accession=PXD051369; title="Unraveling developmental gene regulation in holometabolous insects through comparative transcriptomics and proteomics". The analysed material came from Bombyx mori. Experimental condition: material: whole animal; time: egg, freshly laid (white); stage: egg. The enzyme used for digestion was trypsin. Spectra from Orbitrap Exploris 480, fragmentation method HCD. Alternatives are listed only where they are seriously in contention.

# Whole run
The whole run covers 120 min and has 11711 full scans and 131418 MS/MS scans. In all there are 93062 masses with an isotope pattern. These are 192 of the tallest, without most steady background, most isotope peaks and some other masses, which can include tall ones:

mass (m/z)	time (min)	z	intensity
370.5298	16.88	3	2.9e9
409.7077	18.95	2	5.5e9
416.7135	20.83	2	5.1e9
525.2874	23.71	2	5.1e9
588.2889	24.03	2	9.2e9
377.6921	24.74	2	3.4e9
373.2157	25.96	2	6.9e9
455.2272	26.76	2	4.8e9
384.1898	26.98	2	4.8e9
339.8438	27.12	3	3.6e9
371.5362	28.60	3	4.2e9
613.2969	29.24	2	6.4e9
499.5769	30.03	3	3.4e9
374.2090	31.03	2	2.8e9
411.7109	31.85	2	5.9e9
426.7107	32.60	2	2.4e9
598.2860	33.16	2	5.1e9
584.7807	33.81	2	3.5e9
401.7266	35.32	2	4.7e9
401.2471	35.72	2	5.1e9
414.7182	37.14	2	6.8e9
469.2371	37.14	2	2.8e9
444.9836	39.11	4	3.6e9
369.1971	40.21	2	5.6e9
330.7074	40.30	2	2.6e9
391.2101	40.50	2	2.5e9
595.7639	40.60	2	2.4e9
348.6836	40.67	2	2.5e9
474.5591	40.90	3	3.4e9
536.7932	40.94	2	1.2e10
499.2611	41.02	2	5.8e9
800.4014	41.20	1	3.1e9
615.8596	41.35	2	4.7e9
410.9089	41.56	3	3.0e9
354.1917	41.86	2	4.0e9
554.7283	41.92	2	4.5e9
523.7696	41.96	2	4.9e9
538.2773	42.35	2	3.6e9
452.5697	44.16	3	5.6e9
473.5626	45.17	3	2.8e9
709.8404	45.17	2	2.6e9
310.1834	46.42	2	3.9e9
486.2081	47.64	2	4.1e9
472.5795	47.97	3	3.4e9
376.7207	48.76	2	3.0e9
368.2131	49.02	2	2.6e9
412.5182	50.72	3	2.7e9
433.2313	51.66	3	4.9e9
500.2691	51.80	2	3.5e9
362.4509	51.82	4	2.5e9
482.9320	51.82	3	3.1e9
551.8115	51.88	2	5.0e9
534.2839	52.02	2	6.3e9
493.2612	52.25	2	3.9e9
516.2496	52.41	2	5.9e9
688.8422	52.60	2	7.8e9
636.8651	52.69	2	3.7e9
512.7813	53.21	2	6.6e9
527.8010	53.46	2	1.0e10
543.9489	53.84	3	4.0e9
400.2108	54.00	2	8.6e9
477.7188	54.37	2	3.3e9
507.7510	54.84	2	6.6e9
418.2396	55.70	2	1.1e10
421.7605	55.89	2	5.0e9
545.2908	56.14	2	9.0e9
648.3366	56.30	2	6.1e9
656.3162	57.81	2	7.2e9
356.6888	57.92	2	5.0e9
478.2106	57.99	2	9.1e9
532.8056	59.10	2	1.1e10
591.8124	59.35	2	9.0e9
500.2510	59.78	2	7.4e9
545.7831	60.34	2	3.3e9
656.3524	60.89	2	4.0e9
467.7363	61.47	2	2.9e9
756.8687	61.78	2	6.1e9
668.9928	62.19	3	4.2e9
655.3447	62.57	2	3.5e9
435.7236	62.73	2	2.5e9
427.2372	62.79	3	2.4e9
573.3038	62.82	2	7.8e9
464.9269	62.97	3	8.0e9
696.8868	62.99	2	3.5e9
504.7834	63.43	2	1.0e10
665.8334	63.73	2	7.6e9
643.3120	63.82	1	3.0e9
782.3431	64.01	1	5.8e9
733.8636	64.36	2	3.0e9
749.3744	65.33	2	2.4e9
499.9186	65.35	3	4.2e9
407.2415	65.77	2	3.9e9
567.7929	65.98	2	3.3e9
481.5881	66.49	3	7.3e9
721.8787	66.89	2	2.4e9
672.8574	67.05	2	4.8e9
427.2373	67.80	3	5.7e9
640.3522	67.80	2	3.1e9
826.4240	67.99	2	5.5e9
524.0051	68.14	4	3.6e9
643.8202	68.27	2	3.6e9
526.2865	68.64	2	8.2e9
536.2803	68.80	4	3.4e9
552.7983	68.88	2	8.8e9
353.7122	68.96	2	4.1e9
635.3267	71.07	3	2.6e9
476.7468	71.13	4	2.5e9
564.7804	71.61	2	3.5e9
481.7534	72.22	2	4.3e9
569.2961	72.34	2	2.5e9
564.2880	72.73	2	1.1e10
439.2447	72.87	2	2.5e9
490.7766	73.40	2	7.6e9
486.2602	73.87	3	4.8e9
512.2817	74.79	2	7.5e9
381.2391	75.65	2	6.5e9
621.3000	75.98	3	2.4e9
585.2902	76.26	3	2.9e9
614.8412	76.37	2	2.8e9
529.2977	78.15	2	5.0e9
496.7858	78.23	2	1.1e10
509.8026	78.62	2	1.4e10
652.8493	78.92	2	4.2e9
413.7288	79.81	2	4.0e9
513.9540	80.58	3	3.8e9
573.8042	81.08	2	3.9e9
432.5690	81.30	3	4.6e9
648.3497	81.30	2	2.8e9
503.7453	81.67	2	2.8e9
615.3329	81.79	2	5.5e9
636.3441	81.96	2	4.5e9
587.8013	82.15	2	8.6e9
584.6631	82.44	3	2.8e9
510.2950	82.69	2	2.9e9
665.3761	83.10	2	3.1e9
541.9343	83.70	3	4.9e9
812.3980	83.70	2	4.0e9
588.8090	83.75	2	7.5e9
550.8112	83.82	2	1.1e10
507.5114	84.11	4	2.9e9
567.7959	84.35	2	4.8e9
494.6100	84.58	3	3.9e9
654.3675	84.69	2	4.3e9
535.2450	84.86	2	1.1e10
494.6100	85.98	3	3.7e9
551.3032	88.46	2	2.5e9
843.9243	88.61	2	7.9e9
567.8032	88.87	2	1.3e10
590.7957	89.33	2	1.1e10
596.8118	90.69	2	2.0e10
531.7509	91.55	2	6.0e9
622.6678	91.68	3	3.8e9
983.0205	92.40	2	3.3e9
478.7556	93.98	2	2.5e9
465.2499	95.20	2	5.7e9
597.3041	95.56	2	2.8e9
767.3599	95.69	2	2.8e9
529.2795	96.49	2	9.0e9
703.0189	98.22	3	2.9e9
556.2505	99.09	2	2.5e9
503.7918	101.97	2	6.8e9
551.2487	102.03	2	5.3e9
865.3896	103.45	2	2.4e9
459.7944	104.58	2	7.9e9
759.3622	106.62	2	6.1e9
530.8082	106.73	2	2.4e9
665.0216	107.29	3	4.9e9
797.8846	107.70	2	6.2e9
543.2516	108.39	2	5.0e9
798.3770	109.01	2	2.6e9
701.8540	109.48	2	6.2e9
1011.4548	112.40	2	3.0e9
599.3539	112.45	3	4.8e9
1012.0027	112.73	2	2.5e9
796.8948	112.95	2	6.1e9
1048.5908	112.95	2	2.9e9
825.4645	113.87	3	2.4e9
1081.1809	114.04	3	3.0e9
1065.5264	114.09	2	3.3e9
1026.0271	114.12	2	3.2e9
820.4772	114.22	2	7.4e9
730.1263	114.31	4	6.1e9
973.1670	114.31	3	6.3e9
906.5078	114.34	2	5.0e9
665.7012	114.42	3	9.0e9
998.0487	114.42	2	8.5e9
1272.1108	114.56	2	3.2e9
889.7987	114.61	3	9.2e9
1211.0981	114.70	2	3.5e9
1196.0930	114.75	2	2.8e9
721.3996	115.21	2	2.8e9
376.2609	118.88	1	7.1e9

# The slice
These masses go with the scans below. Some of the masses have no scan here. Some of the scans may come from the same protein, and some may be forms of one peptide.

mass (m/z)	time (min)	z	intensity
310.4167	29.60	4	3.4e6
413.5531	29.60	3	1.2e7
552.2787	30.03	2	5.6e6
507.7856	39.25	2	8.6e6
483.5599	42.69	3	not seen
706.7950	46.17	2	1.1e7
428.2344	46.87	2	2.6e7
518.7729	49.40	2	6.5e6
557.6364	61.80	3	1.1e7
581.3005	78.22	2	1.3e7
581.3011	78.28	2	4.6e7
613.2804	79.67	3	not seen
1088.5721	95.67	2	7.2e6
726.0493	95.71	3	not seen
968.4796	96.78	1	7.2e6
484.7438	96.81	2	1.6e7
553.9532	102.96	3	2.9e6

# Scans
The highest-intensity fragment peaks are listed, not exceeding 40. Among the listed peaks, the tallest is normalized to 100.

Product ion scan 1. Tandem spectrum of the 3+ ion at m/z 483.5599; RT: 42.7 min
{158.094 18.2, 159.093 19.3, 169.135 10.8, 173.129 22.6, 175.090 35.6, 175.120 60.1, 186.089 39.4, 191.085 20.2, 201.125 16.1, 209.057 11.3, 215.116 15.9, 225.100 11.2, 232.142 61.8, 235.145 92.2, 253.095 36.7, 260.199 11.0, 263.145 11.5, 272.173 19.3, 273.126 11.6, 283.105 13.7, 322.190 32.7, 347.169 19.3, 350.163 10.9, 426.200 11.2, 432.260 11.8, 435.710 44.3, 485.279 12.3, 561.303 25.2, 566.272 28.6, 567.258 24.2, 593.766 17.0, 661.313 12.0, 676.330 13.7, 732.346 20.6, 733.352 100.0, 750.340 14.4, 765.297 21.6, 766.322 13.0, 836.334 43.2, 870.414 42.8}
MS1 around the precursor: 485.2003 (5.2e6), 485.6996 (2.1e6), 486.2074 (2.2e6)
Proposed sequence: YVANMHGDESIGR
Chance of being right: 99%
Labelled peaks: 158.094 y1-17, 173.129 SI-28 internal, 175.120 y1, 186.089 AN internal, 201.125 SI internal, 215.116 y2-17, 232.142 y2, 235.145 a2, 432.260 y4, 435.710 y8^2, 561.303 y5, 593.766 y11^2, 676.330 y6, 733.352 y7, 870.414 y8

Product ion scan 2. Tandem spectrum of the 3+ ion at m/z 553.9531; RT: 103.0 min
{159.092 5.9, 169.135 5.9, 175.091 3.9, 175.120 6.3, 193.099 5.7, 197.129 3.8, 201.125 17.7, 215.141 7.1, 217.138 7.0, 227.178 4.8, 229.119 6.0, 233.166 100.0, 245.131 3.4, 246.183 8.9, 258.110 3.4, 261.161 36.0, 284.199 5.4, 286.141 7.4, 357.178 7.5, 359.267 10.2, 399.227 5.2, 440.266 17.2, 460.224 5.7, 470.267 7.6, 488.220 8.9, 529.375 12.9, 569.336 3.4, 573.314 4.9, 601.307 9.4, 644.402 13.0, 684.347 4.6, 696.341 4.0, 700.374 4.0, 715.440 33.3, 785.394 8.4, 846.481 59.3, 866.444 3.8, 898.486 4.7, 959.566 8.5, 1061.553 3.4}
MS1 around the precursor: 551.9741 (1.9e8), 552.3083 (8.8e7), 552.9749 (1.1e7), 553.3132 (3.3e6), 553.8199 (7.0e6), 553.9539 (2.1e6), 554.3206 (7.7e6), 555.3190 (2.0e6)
Proposed sequence: DLIEQYLTGHDLSR
Chance of being right: 90%
Labelled peaks: 175.120 y1, 201.125 a2, 229.119 b2, 684.347 y6, 785.394 y7, 898.486 y8, 1061.553 y9

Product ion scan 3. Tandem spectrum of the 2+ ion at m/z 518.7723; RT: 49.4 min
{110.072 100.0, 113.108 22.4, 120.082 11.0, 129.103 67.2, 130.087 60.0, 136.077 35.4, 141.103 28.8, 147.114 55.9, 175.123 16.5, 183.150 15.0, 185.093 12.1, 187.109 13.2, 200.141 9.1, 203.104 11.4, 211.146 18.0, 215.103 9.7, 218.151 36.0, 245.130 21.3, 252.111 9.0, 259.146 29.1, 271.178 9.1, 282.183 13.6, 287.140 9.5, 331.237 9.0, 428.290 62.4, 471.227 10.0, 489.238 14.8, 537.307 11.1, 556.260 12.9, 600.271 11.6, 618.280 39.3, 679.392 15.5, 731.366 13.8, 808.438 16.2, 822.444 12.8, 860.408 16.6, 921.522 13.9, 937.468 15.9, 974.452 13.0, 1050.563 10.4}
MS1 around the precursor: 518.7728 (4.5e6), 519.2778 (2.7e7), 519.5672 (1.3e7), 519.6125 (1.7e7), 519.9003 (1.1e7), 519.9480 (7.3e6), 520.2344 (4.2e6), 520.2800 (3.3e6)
Proposed sequence: VDGEVAGYVK
Chance of being right: 90%
Labelled peaks: 129.103 y1-18, 130.087 y1-17, 136.077 immonium Y, 147.114 y1, 187.109 a2, 215.103 b2, 537.307 y5, 822.444 y8, 937.468 y9

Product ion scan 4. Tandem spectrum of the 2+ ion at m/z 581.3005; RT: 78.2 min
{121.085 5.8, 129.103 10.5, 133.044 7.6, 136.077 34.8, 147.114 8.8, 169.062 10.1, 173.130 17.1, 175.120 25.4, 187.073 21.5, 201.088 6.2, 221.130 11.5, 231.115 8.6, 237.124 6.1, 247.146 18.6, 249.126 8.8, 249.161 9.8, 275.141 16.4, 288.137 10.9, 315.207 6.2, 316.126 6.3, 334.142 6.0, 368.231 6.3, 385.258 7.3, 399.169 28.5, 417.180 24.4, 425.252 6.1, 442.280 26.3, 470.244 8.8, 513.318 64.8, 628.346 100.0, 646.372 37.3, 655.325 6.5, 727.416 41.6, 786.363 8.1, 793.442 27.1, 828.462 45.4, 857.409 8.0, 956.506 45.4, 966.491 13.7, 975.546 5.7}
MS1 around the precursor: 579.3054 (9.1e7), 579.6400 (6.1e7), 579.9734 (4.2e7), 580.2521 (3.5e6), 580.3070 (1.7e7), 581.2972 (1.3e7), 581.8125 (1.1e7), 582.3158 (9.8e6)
Proposed sequence: EGFTVDAGPLR
Chance of being right: 99%
Labelled peaks: 169.062 b2-18, 175.120 y1, 187.073 b2, 221.130 FT-28 internal, 231.115 FT-18 internal, 249.126 FT internal, 334.142 b3, 368.231 y3-17, 385.258 y3, 417.180 b4-18, 425.252 y4-17, 442.280 y4, 513.318 y5, 628.346 y6, 727.416 y7, 828.462 y8

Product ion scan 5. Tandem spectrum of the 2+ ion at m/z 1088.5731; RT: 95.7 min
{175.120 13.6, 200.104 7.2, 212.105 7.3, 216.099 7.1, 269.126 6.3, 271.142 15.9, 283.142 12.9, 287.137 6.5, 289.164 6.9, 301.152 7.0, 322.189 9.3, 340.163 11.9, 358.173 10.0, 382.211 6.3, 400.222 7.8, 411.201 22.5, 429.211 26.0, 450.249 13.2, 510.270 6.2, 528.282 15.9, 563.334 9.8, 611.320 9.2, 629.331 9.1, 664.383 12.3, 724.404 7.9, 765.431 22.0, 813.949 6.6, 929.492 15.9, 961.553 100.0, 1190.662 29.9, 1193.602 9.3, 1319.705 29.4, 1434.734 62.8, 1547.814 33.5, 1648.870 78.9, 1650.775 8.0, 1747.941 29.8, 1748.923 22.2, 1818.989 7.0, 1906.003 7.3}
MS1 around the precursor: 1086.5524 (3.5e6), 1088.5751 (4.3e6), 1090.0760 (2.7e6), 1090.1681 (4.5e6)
Proposed sequence: AAQSAVTLDETQPVTTLQFR
Chance of being right: 99%
Labelled peaks: 175.120 y1, 200.104 AQ internal, 216.099 QS internal, 269.126 AQS-18 internal, 271.142 b3, 287.137 AQS internal, 322.189 y2, 340.163 b4-18, 358.173 b4, 411.201 b5-18, 429.211 b5, 450.249 y3, 510.270 b6-18, 528.282 b6, 563.334 y4, 611.320 b7-18, 629.331 b7, 664.383 y5, 724.404 b8-18, 765.431 y6, 961.553 y8, 1190.662 y10, 1319.705 y11, 1434.734 y12, 1547.814 y13, 1648.870 y14, 1747.941 y15, 1818.989 y16, 1906.003 y17

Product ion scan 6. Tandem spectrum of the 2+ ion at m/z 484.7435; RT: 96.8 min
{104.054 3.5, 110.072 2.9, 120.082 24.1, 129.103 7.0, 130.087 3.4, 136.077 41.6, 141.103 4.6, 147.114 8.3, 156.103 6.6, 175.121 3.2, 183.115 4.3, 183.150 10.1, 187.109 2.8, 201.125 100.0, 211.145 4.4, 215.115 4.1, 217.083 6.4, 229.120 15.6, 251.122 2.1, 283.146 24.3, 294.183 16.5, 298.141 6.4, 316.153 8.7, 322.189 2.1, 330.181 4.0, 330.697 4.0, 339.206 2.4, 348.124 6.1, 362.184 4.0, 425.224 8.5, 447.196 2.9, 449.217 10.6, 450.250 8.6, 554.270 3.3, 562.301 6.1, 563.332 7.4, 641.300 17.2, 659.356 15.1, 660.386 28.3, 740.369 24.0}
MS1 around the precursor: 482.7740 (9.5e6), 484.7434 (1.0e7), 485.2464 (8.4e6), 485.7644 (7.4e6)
Proposed sequence: DIVSEMFK
Chance of being right: 99%
Labelled peaks: 104.054 immonium M, 120.082 immonium F, 129.103 y1-18, 130.087 y1-17, 147.114 y1, 187.109 VS internal, 201.125 a2, 217.083 SE internal, 229.120 b2, 294.183 y2, 298.141 VSE-18 internal, 316.153 VSE internal, 348.124 SEM internal, 425.224 y3, 447.196 VSEM internal, 554.270 y4, 641.300 y5, 740.369 y6

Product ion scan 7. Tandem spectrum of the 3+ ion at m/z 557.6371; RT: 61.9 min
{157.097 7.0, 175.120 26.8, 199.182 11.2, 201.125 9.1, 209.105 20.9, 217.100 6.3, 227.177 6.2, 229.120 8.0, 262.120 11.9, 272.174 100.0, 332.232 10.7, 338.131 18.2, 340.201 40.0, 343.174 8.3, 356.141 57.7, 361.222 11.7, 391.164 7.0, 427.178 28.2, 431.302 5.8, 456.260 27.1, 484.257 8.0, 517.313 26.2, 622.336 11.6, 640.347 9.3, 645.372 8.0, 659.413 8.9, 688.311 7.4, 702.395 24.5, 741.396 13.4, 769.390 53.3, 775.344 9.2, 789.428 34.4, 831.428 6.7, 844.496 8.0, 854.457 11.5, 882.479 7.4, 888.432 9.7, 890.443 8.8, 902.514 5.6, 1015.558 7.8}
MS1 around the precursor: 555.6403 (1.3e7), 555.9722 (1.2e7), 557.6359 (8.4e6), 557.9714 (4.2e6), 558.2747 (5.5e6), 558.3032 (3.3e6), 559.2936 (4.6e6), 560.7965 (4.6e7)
Proposed sequence: RGEIPSELSGQGVSVR
Chance of being right: 99%
Labelled peaks: 175.120 y1, 343.174 b3, 361.222 y3, 456.260 b4, 517.313 y5, 622.336 b6-18, 640.347 b6, 645.372 y6, 702.395 y7, 741.396 a7, 769.390 b7, 789.428 y8, 882.479 b8, 902.514 y9

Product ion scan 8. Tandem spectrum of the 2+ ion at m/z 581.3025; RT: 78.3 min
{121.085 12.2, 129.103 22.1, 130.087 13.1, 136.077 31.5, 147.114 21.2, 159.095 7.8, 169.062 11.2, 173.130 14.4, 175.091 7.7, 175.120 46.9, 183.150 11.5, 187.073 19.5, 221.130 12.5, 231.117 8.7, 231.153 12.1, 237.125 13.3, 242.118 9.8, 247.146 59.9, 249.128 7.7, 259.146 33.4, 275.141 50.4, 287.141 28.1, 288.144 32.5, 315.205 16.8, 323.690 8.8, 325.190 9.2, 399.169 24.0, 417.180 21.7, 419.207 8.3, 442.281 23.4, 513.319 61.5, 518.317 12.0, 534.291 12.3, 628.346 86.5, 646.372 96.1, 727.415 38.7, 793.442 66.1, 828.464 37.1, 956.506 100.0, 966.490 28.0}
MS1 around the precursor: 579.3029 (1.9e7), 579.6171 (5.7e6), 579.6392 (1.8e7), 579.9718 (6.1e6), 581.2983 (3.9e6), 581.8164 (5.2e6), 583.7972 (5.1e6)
Same precursor as scan 4 and at about the same time. Shared peaks include that scan's b2, y1, y4, y5, y6, y7 and y8.
Proposed sequence: EGFTVDAGPLR
Chance of being right: 99%
Labelled peaks: 169.062 b2-18, 175.120 y1, 187.073 b2, 417.180 b4-18, 442.281 y4, 513.319 y5, 628.346 y6, 727.415 y7, 828.464 y8

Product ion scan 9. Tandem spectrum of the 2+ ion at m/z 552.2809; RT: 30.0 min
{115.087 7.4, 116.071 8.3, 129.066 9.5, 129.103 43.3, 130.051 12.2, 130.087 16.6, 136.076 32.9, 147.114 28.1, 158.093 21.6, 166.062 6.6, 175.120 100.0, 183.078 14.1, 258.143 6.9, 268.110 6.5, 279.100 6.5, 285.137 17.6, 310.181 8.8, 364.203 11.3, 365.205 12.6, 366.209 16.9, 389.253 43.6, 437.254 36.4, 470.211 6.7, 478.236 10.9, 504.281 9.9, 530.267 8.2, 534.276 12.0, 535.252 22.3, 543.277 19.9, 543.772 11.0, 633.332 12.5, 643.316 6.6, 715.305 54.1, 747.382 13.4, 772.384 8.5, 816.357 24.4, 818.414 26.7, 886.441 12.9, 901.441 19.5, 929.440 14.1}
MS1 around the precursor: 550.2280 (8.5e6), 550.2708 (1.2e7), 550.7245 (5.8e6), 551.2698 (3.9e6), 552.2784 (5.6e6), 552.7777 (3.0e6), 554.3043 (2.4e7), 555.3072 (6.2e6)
Proposed sequence: (ac)-SANREDTLR
Chance of being right: 99%
Labelled peaks: 130.051 b1, 158.093 y1-17, 175.120 y1, 183.078 b2-18, 389.253 y3, 504.281 y4, 543.277 precursor-18^2, 543.772 precursor-17^2, 715.305 b6, 816.357 b7, 886.441 y7-17, 901.441 a8, 929.440 b8

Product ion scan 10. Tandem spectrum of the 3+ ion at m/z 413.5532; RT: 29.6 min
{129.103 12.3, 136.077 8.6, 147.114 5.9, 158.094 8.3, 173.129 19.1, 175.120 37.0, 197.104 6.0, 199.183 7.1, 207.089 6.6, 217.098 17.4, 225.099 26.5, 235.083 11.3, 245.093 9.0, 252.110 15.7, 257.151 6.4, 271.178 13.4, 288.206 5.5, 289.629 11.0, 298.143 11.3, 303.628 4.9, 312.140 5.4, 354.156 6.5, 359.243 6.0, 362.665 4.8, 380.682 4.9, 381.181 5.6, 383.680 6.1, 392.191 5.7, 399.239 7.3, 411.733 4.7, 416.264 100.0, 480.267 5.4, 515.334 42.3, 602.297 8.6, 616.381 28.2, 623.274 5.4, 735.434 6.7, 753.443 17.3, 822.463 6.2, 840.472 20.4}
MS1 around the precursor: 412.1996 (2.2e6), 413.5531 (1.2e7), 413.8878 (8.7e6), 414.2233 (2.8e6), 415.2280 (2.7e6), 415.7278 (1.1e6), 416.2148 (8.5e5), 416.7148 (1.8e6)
Proposed sequence: FNHSHTVGALR
Chance of being right: 99%
Labelled peaks: 158.094 y1-17, 175.120 y1, 197.104 HS-28 internal, 207.089 HS-18 internal, 225.099 HS internal, 245.093 b2-17, 252.110 NH internal, 271.178 y2-17, 288.206 y2, 303.628 b5-17^2, 312.140 b5^2, 359.243 y3, 362.665 b6^2, 399.239 y4-17, 411.733 y8-18^2, 416.264 y4, 480.267 y9-18^2, 515.334 y5, 616.381 y6, 623.274 b5, 735.434 y7-18, 753.443 y7, 822.463 y8-18, 840.472 y8

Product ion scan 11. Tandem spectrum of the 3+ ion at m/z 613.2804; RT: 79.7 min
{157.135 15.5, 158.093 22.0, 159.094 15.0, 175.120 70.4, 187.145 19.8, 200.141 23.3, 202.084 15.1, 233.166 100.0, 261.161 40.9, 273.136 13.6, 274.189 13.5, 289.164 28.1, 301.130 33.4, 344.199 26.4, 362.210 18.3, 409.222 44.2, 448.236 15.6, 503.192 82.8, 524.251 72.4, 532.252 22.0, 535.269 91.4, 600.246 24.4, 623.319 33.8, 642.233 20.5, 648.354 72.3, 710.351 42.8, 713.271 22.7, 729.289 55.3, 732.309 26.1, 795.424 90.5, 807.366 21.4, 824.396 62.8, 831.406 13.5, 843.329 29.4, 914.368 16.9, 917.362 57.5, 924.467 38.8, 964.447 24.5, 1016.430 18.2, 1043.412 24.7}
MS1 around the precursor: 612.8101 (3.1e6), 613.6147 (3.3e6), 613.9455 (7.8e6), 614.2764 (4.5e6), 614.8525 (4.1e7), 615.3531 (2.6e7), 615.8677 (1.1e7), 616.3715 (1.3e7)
Proposed sequence: HYSDPENAEFLSC(cam)IR
Chance of being right: 99%
Labelled peaks: 158.093 y1-17, 175.120 y1, 233.166 FL-28 internal, 261.161 FL internal, 273.136 a2, 301.130 b2, 448.236 y3, 503.192 b4, 535.269 y4, 600.246 b5, 648.354 y5, 729.289 b6, 795.424 y6, 843.329 b7, 914.368 b8, 924.467 y7, 1043.412 b9

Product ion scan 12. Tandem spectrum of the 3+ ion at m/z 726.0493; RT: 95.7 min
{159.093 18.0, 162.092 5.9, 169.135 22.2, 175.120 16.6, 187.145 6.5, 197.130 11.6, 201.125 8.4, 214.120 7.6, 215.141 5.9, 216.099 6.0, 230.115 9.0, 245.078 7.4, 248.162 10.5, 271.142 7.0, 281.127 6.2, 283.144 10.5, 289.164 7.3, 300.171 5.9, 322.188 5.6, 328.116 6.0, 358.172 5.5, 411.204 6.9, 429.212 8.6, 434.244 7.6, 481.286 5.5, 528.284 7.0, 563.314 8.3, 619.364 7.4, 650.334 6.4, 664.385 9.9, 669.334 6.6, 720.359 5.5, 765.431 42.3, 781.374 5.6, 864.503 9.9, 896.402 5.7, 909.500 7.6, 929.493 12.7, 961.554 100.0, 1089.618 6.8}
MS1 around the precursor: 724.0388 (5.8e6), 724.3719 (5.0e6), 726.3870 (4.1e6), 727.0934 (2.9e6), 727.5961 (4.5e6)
The same neutral mass as scan 5, in a different charge state and at about the same time. Shared peaks include that scan's b4, b5, b6, y1, y2, y5, y6 and y8.
Proposed sequence: AAQSAVTLDETQPVTTLQFR
Chance of being right: 99%
Labelled peaks: 169.135 PV-28 internal, 175.120 y1, 187.145 TL-28 internal, 197.130 PV internal, 201.125 VT internal, 215.141 TL internal, 216.099 QS internal, 230.115 TQ internal, 245.078 DE internal, 271.142 b3, 322.188 y2, 358.172 b4, 411.204 b5-18, 429.212 b5, 481.286 y8^2, 528.284 b6, 664.385 y5, 765.431 y6, 864.503 y7, 961.554 y8, 1089.618 y9

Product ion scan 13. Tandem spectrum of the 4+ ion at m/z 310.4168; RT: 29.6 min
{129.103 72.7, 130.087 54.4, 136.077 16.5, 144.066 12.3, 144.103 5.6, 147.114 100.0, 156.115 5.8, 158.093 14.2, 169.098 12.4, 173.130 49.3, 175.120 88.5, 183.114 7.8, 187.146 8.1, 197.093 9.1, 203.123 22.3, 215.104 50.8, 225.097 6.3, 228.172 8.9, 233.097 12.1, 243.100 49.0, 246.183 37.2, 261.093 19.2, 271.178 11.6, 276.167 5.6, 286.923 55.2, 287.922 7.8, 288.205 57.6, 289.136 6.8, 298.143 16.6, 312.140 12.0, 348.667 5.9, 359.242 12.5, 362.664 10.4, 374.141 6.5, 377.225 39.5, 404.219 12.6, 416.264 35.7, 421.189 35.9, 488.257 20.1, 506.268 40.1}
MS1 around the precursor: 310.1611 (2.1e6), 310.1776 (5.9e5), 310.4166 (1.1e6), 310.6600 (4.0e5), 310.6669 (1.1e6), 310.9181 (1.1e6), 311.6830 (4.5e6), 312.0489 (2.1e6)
Same neutral mass as scan 10, at another charge and at about the same time. Recurring here: scan 10's b5^2, b6^2, y1, y2, y3 and y4.
Proposed sequence: FNHSHTVGALR
Chance of being right: 99%
Labelled peaks: 158.093 y1-17, 175.120 y1, 271.178 y2-17, 288.205 y2, 312.140 b5^2, 359.242 y3, 362.664 b6^2, 377.225 y7^2, 416.264 y4

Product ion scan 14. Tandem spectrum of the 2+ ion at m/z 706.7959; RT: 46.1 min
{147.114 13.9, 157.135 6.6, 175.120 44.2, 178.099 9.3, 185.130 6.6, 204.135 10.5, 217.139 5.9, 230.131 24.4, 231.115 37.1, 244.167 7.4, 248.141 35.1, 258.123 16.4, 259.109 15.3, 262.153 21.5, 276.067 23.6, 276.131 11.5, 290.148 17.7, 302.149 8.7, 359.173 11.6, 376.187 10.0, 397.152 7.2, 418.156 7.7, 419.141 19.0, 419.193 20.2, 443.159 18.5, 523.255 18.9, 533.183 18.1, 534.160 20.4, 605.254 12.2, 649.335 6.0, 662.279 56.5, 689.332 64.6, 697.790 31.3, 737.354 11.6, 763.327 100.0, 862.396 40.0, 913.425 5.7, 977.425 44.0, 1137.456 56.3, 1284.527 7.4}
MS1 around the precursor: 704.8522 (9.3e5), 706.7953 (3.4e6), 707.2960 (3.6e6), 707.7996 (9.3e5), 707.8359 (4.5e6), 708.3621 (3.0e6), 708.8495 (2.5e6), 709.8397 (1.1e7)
Proposed sequence: QFC(cam)DVTGADEDR
Chance of being right: 99%
Labelled peaks: 175.120 y1, 248.141 a2, 258.123 b2-18, 259.109 b2-17, 276.067 C(cam)D internal, 290.148 y2, 418.156 b3-18, 419.141 b3-17, 419.193 y3, 533.183 b4-18, 605.254 y5, 662.279 y6, 697.790 precursor-18^2, 763.327 y7, 862.396 y8, 977.425 y9, 1137.456 y10, 1284.527 y11

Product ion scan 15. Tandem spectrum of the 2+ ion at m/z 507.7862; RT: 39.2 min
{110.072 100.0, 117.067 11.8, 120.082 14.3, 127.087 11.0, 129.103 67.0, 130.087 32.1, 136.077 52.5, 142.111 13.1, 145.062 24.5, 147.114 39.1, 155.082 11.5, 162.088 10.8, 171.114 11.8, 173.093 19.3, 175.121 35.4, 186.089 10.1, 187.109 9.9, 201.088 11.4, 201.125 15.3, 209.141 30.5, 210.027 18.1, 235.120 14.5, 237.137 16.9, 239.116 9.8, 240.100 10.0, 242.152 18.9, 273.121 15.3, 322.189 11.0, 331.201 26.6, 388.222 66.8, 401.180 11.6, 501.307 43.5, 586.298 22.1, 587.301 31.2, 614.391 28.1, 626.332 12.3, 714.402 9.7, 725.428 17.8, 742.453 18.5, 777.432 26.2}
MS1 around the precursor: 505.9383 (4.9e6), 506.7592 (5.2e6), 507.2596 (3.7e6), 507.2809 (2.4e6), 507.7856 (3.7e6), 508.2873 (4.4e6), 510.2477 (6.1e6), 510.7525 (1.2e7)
Proposed sequence: SGQQILGPSK
Chance of being right: 99%
Labelled peaks: 117.067 a2, 129.103 y1-18, 130.087 y1-17, 145.062 b2, 147.114 y1, 242.152 y5-18^2, 273.121 b3, 331.201 y3, 388.222 y4, 401.180 b4, 501.307 y5, 614.391 y6, 725.428 y7-17, 742.453 y7

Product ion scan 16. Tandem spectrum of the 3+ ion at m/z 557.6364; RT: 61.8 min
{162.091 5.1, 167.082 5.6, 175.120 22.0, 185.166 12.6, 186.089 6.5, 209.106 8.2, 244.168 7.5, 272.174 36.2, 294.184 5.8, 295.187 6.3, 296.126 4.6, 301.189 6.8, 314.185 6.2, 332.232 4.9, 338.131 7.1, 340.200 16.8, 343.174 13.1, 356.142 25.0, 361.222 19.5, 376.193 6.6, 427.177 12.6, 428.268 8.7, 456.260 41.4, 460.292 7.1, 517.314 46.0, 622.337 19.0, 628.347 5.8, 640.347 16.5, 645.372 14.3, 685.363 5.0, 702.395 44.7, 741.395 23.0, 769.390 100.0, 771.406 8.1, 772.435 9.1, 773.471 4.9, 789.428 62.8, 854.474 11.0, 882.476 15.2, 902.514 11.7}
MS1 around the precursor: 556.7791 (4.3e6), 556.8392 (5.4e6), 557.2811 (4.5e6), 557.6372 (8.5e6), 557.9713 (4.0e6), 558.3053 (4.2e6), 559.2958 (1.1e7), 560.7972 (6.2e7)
The same precursor as scan 7 and at about the same time. Recurring here: scan 7's b8, y1, y3, y5, y6, y7, y8 and y9.
Proposed sequence: RGEIPSELSGQGVSVR
Chance of being right: 99%
Labelled peaks: 175.120 y1, 186.089 GQ internal, 314.185 y6-18^2, 343.174 b3, 361.222 y3, 376.193 b7-18^2, 428.268 a4, 456.260 b4, 460.292 y4, 517.314 y5, 622.337 b6-18, 628.347 y6-17, 640.347 b6, 645.372 y6, 685.363 y7-17, 702.395 y7, 741.395 a7, 769.390 b7, 789.428 y8, 882.476 b8, 902.514 y9

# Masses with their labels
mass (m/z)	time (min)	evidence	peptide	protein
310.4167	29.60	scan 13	FNHSHTVGALR	NSFL1 cofactor p47 (A0A8R2M8Q0)
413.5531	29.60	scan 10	FNHSHTVGALR	NSFL1 cofactor p47 (A0A8R2M8Q0)
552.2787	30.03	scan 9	(ac)-SANREDTLR	NSFL1 cofactor p47 (A0A8R2M8Q0)
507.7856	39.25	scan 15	SGQQILGPSK	NSFL1 cofactor p47 (A0A8R2M8Q0)
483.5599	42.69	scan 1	YVANMHGDESIGR	Peptidase M14 domain-containing protein (A0A8R2GC14)
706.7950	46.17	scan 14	QFC(cam)DVTGADEDR	NSFL1 cofactor p47 (A0A8R2M8Q0)
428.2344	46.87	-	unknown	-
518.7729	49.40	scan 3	VDGEVAGYVK	Carboxypeptidase (A0A8R1WLE0)
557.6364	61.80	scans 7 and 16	RGEIPSELSGQGVSVR	NSFL1 cofactor p47 (A0A8R2M8Q0)
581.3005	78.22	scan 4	EGFTVDAGPLR	NSFL1 cofactor p47 (A0A8R2M8Q0)
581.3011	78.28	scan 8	EGFTVDAGPLR	NSFL1 cofactor p47 (A0A8R2M8Q0)
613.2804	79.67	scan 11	HYSDPENAEFLSC(cam)IR	NSFL1 cofactor p47 (A0A8R2M8Q0)
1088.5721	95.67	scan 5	AAQSAVTLDETQPVTTLQFR	NSFL1 cofactor p47 (A0A8R2M8Q0)
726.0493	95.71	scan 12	AAQSAVTLDETQPVTTLQFR	NSFL1 cofactor p47 (A0A8R2M8Q0)
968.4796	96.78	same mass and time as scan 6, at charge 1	DIVSEMFK	NSFL1 cofactor p47 (A0A8R2M8Q0)
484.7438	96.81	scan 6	DIVSEMFK	NSFL1 cofactor p47 (A0A8R2M8Q0)
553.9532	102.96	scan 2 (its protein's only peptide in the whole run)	DLIEQYLTGHDLSR	RNA cytidine acetyltransferase (A0A8R1WI66) (rests on one peptide)

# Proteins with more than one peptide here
- Scans 4, 5, 6, 7, 8, 9, 10, 11, 12, 13, 14, 15 and 16: 9 peptides of NSFL1 cofactor p47 (A0A8R2M8Q0). These scans cover residues 2-22, 122-131, 135-142, 206-247, 317-336 and 347-357 of its 405 residues.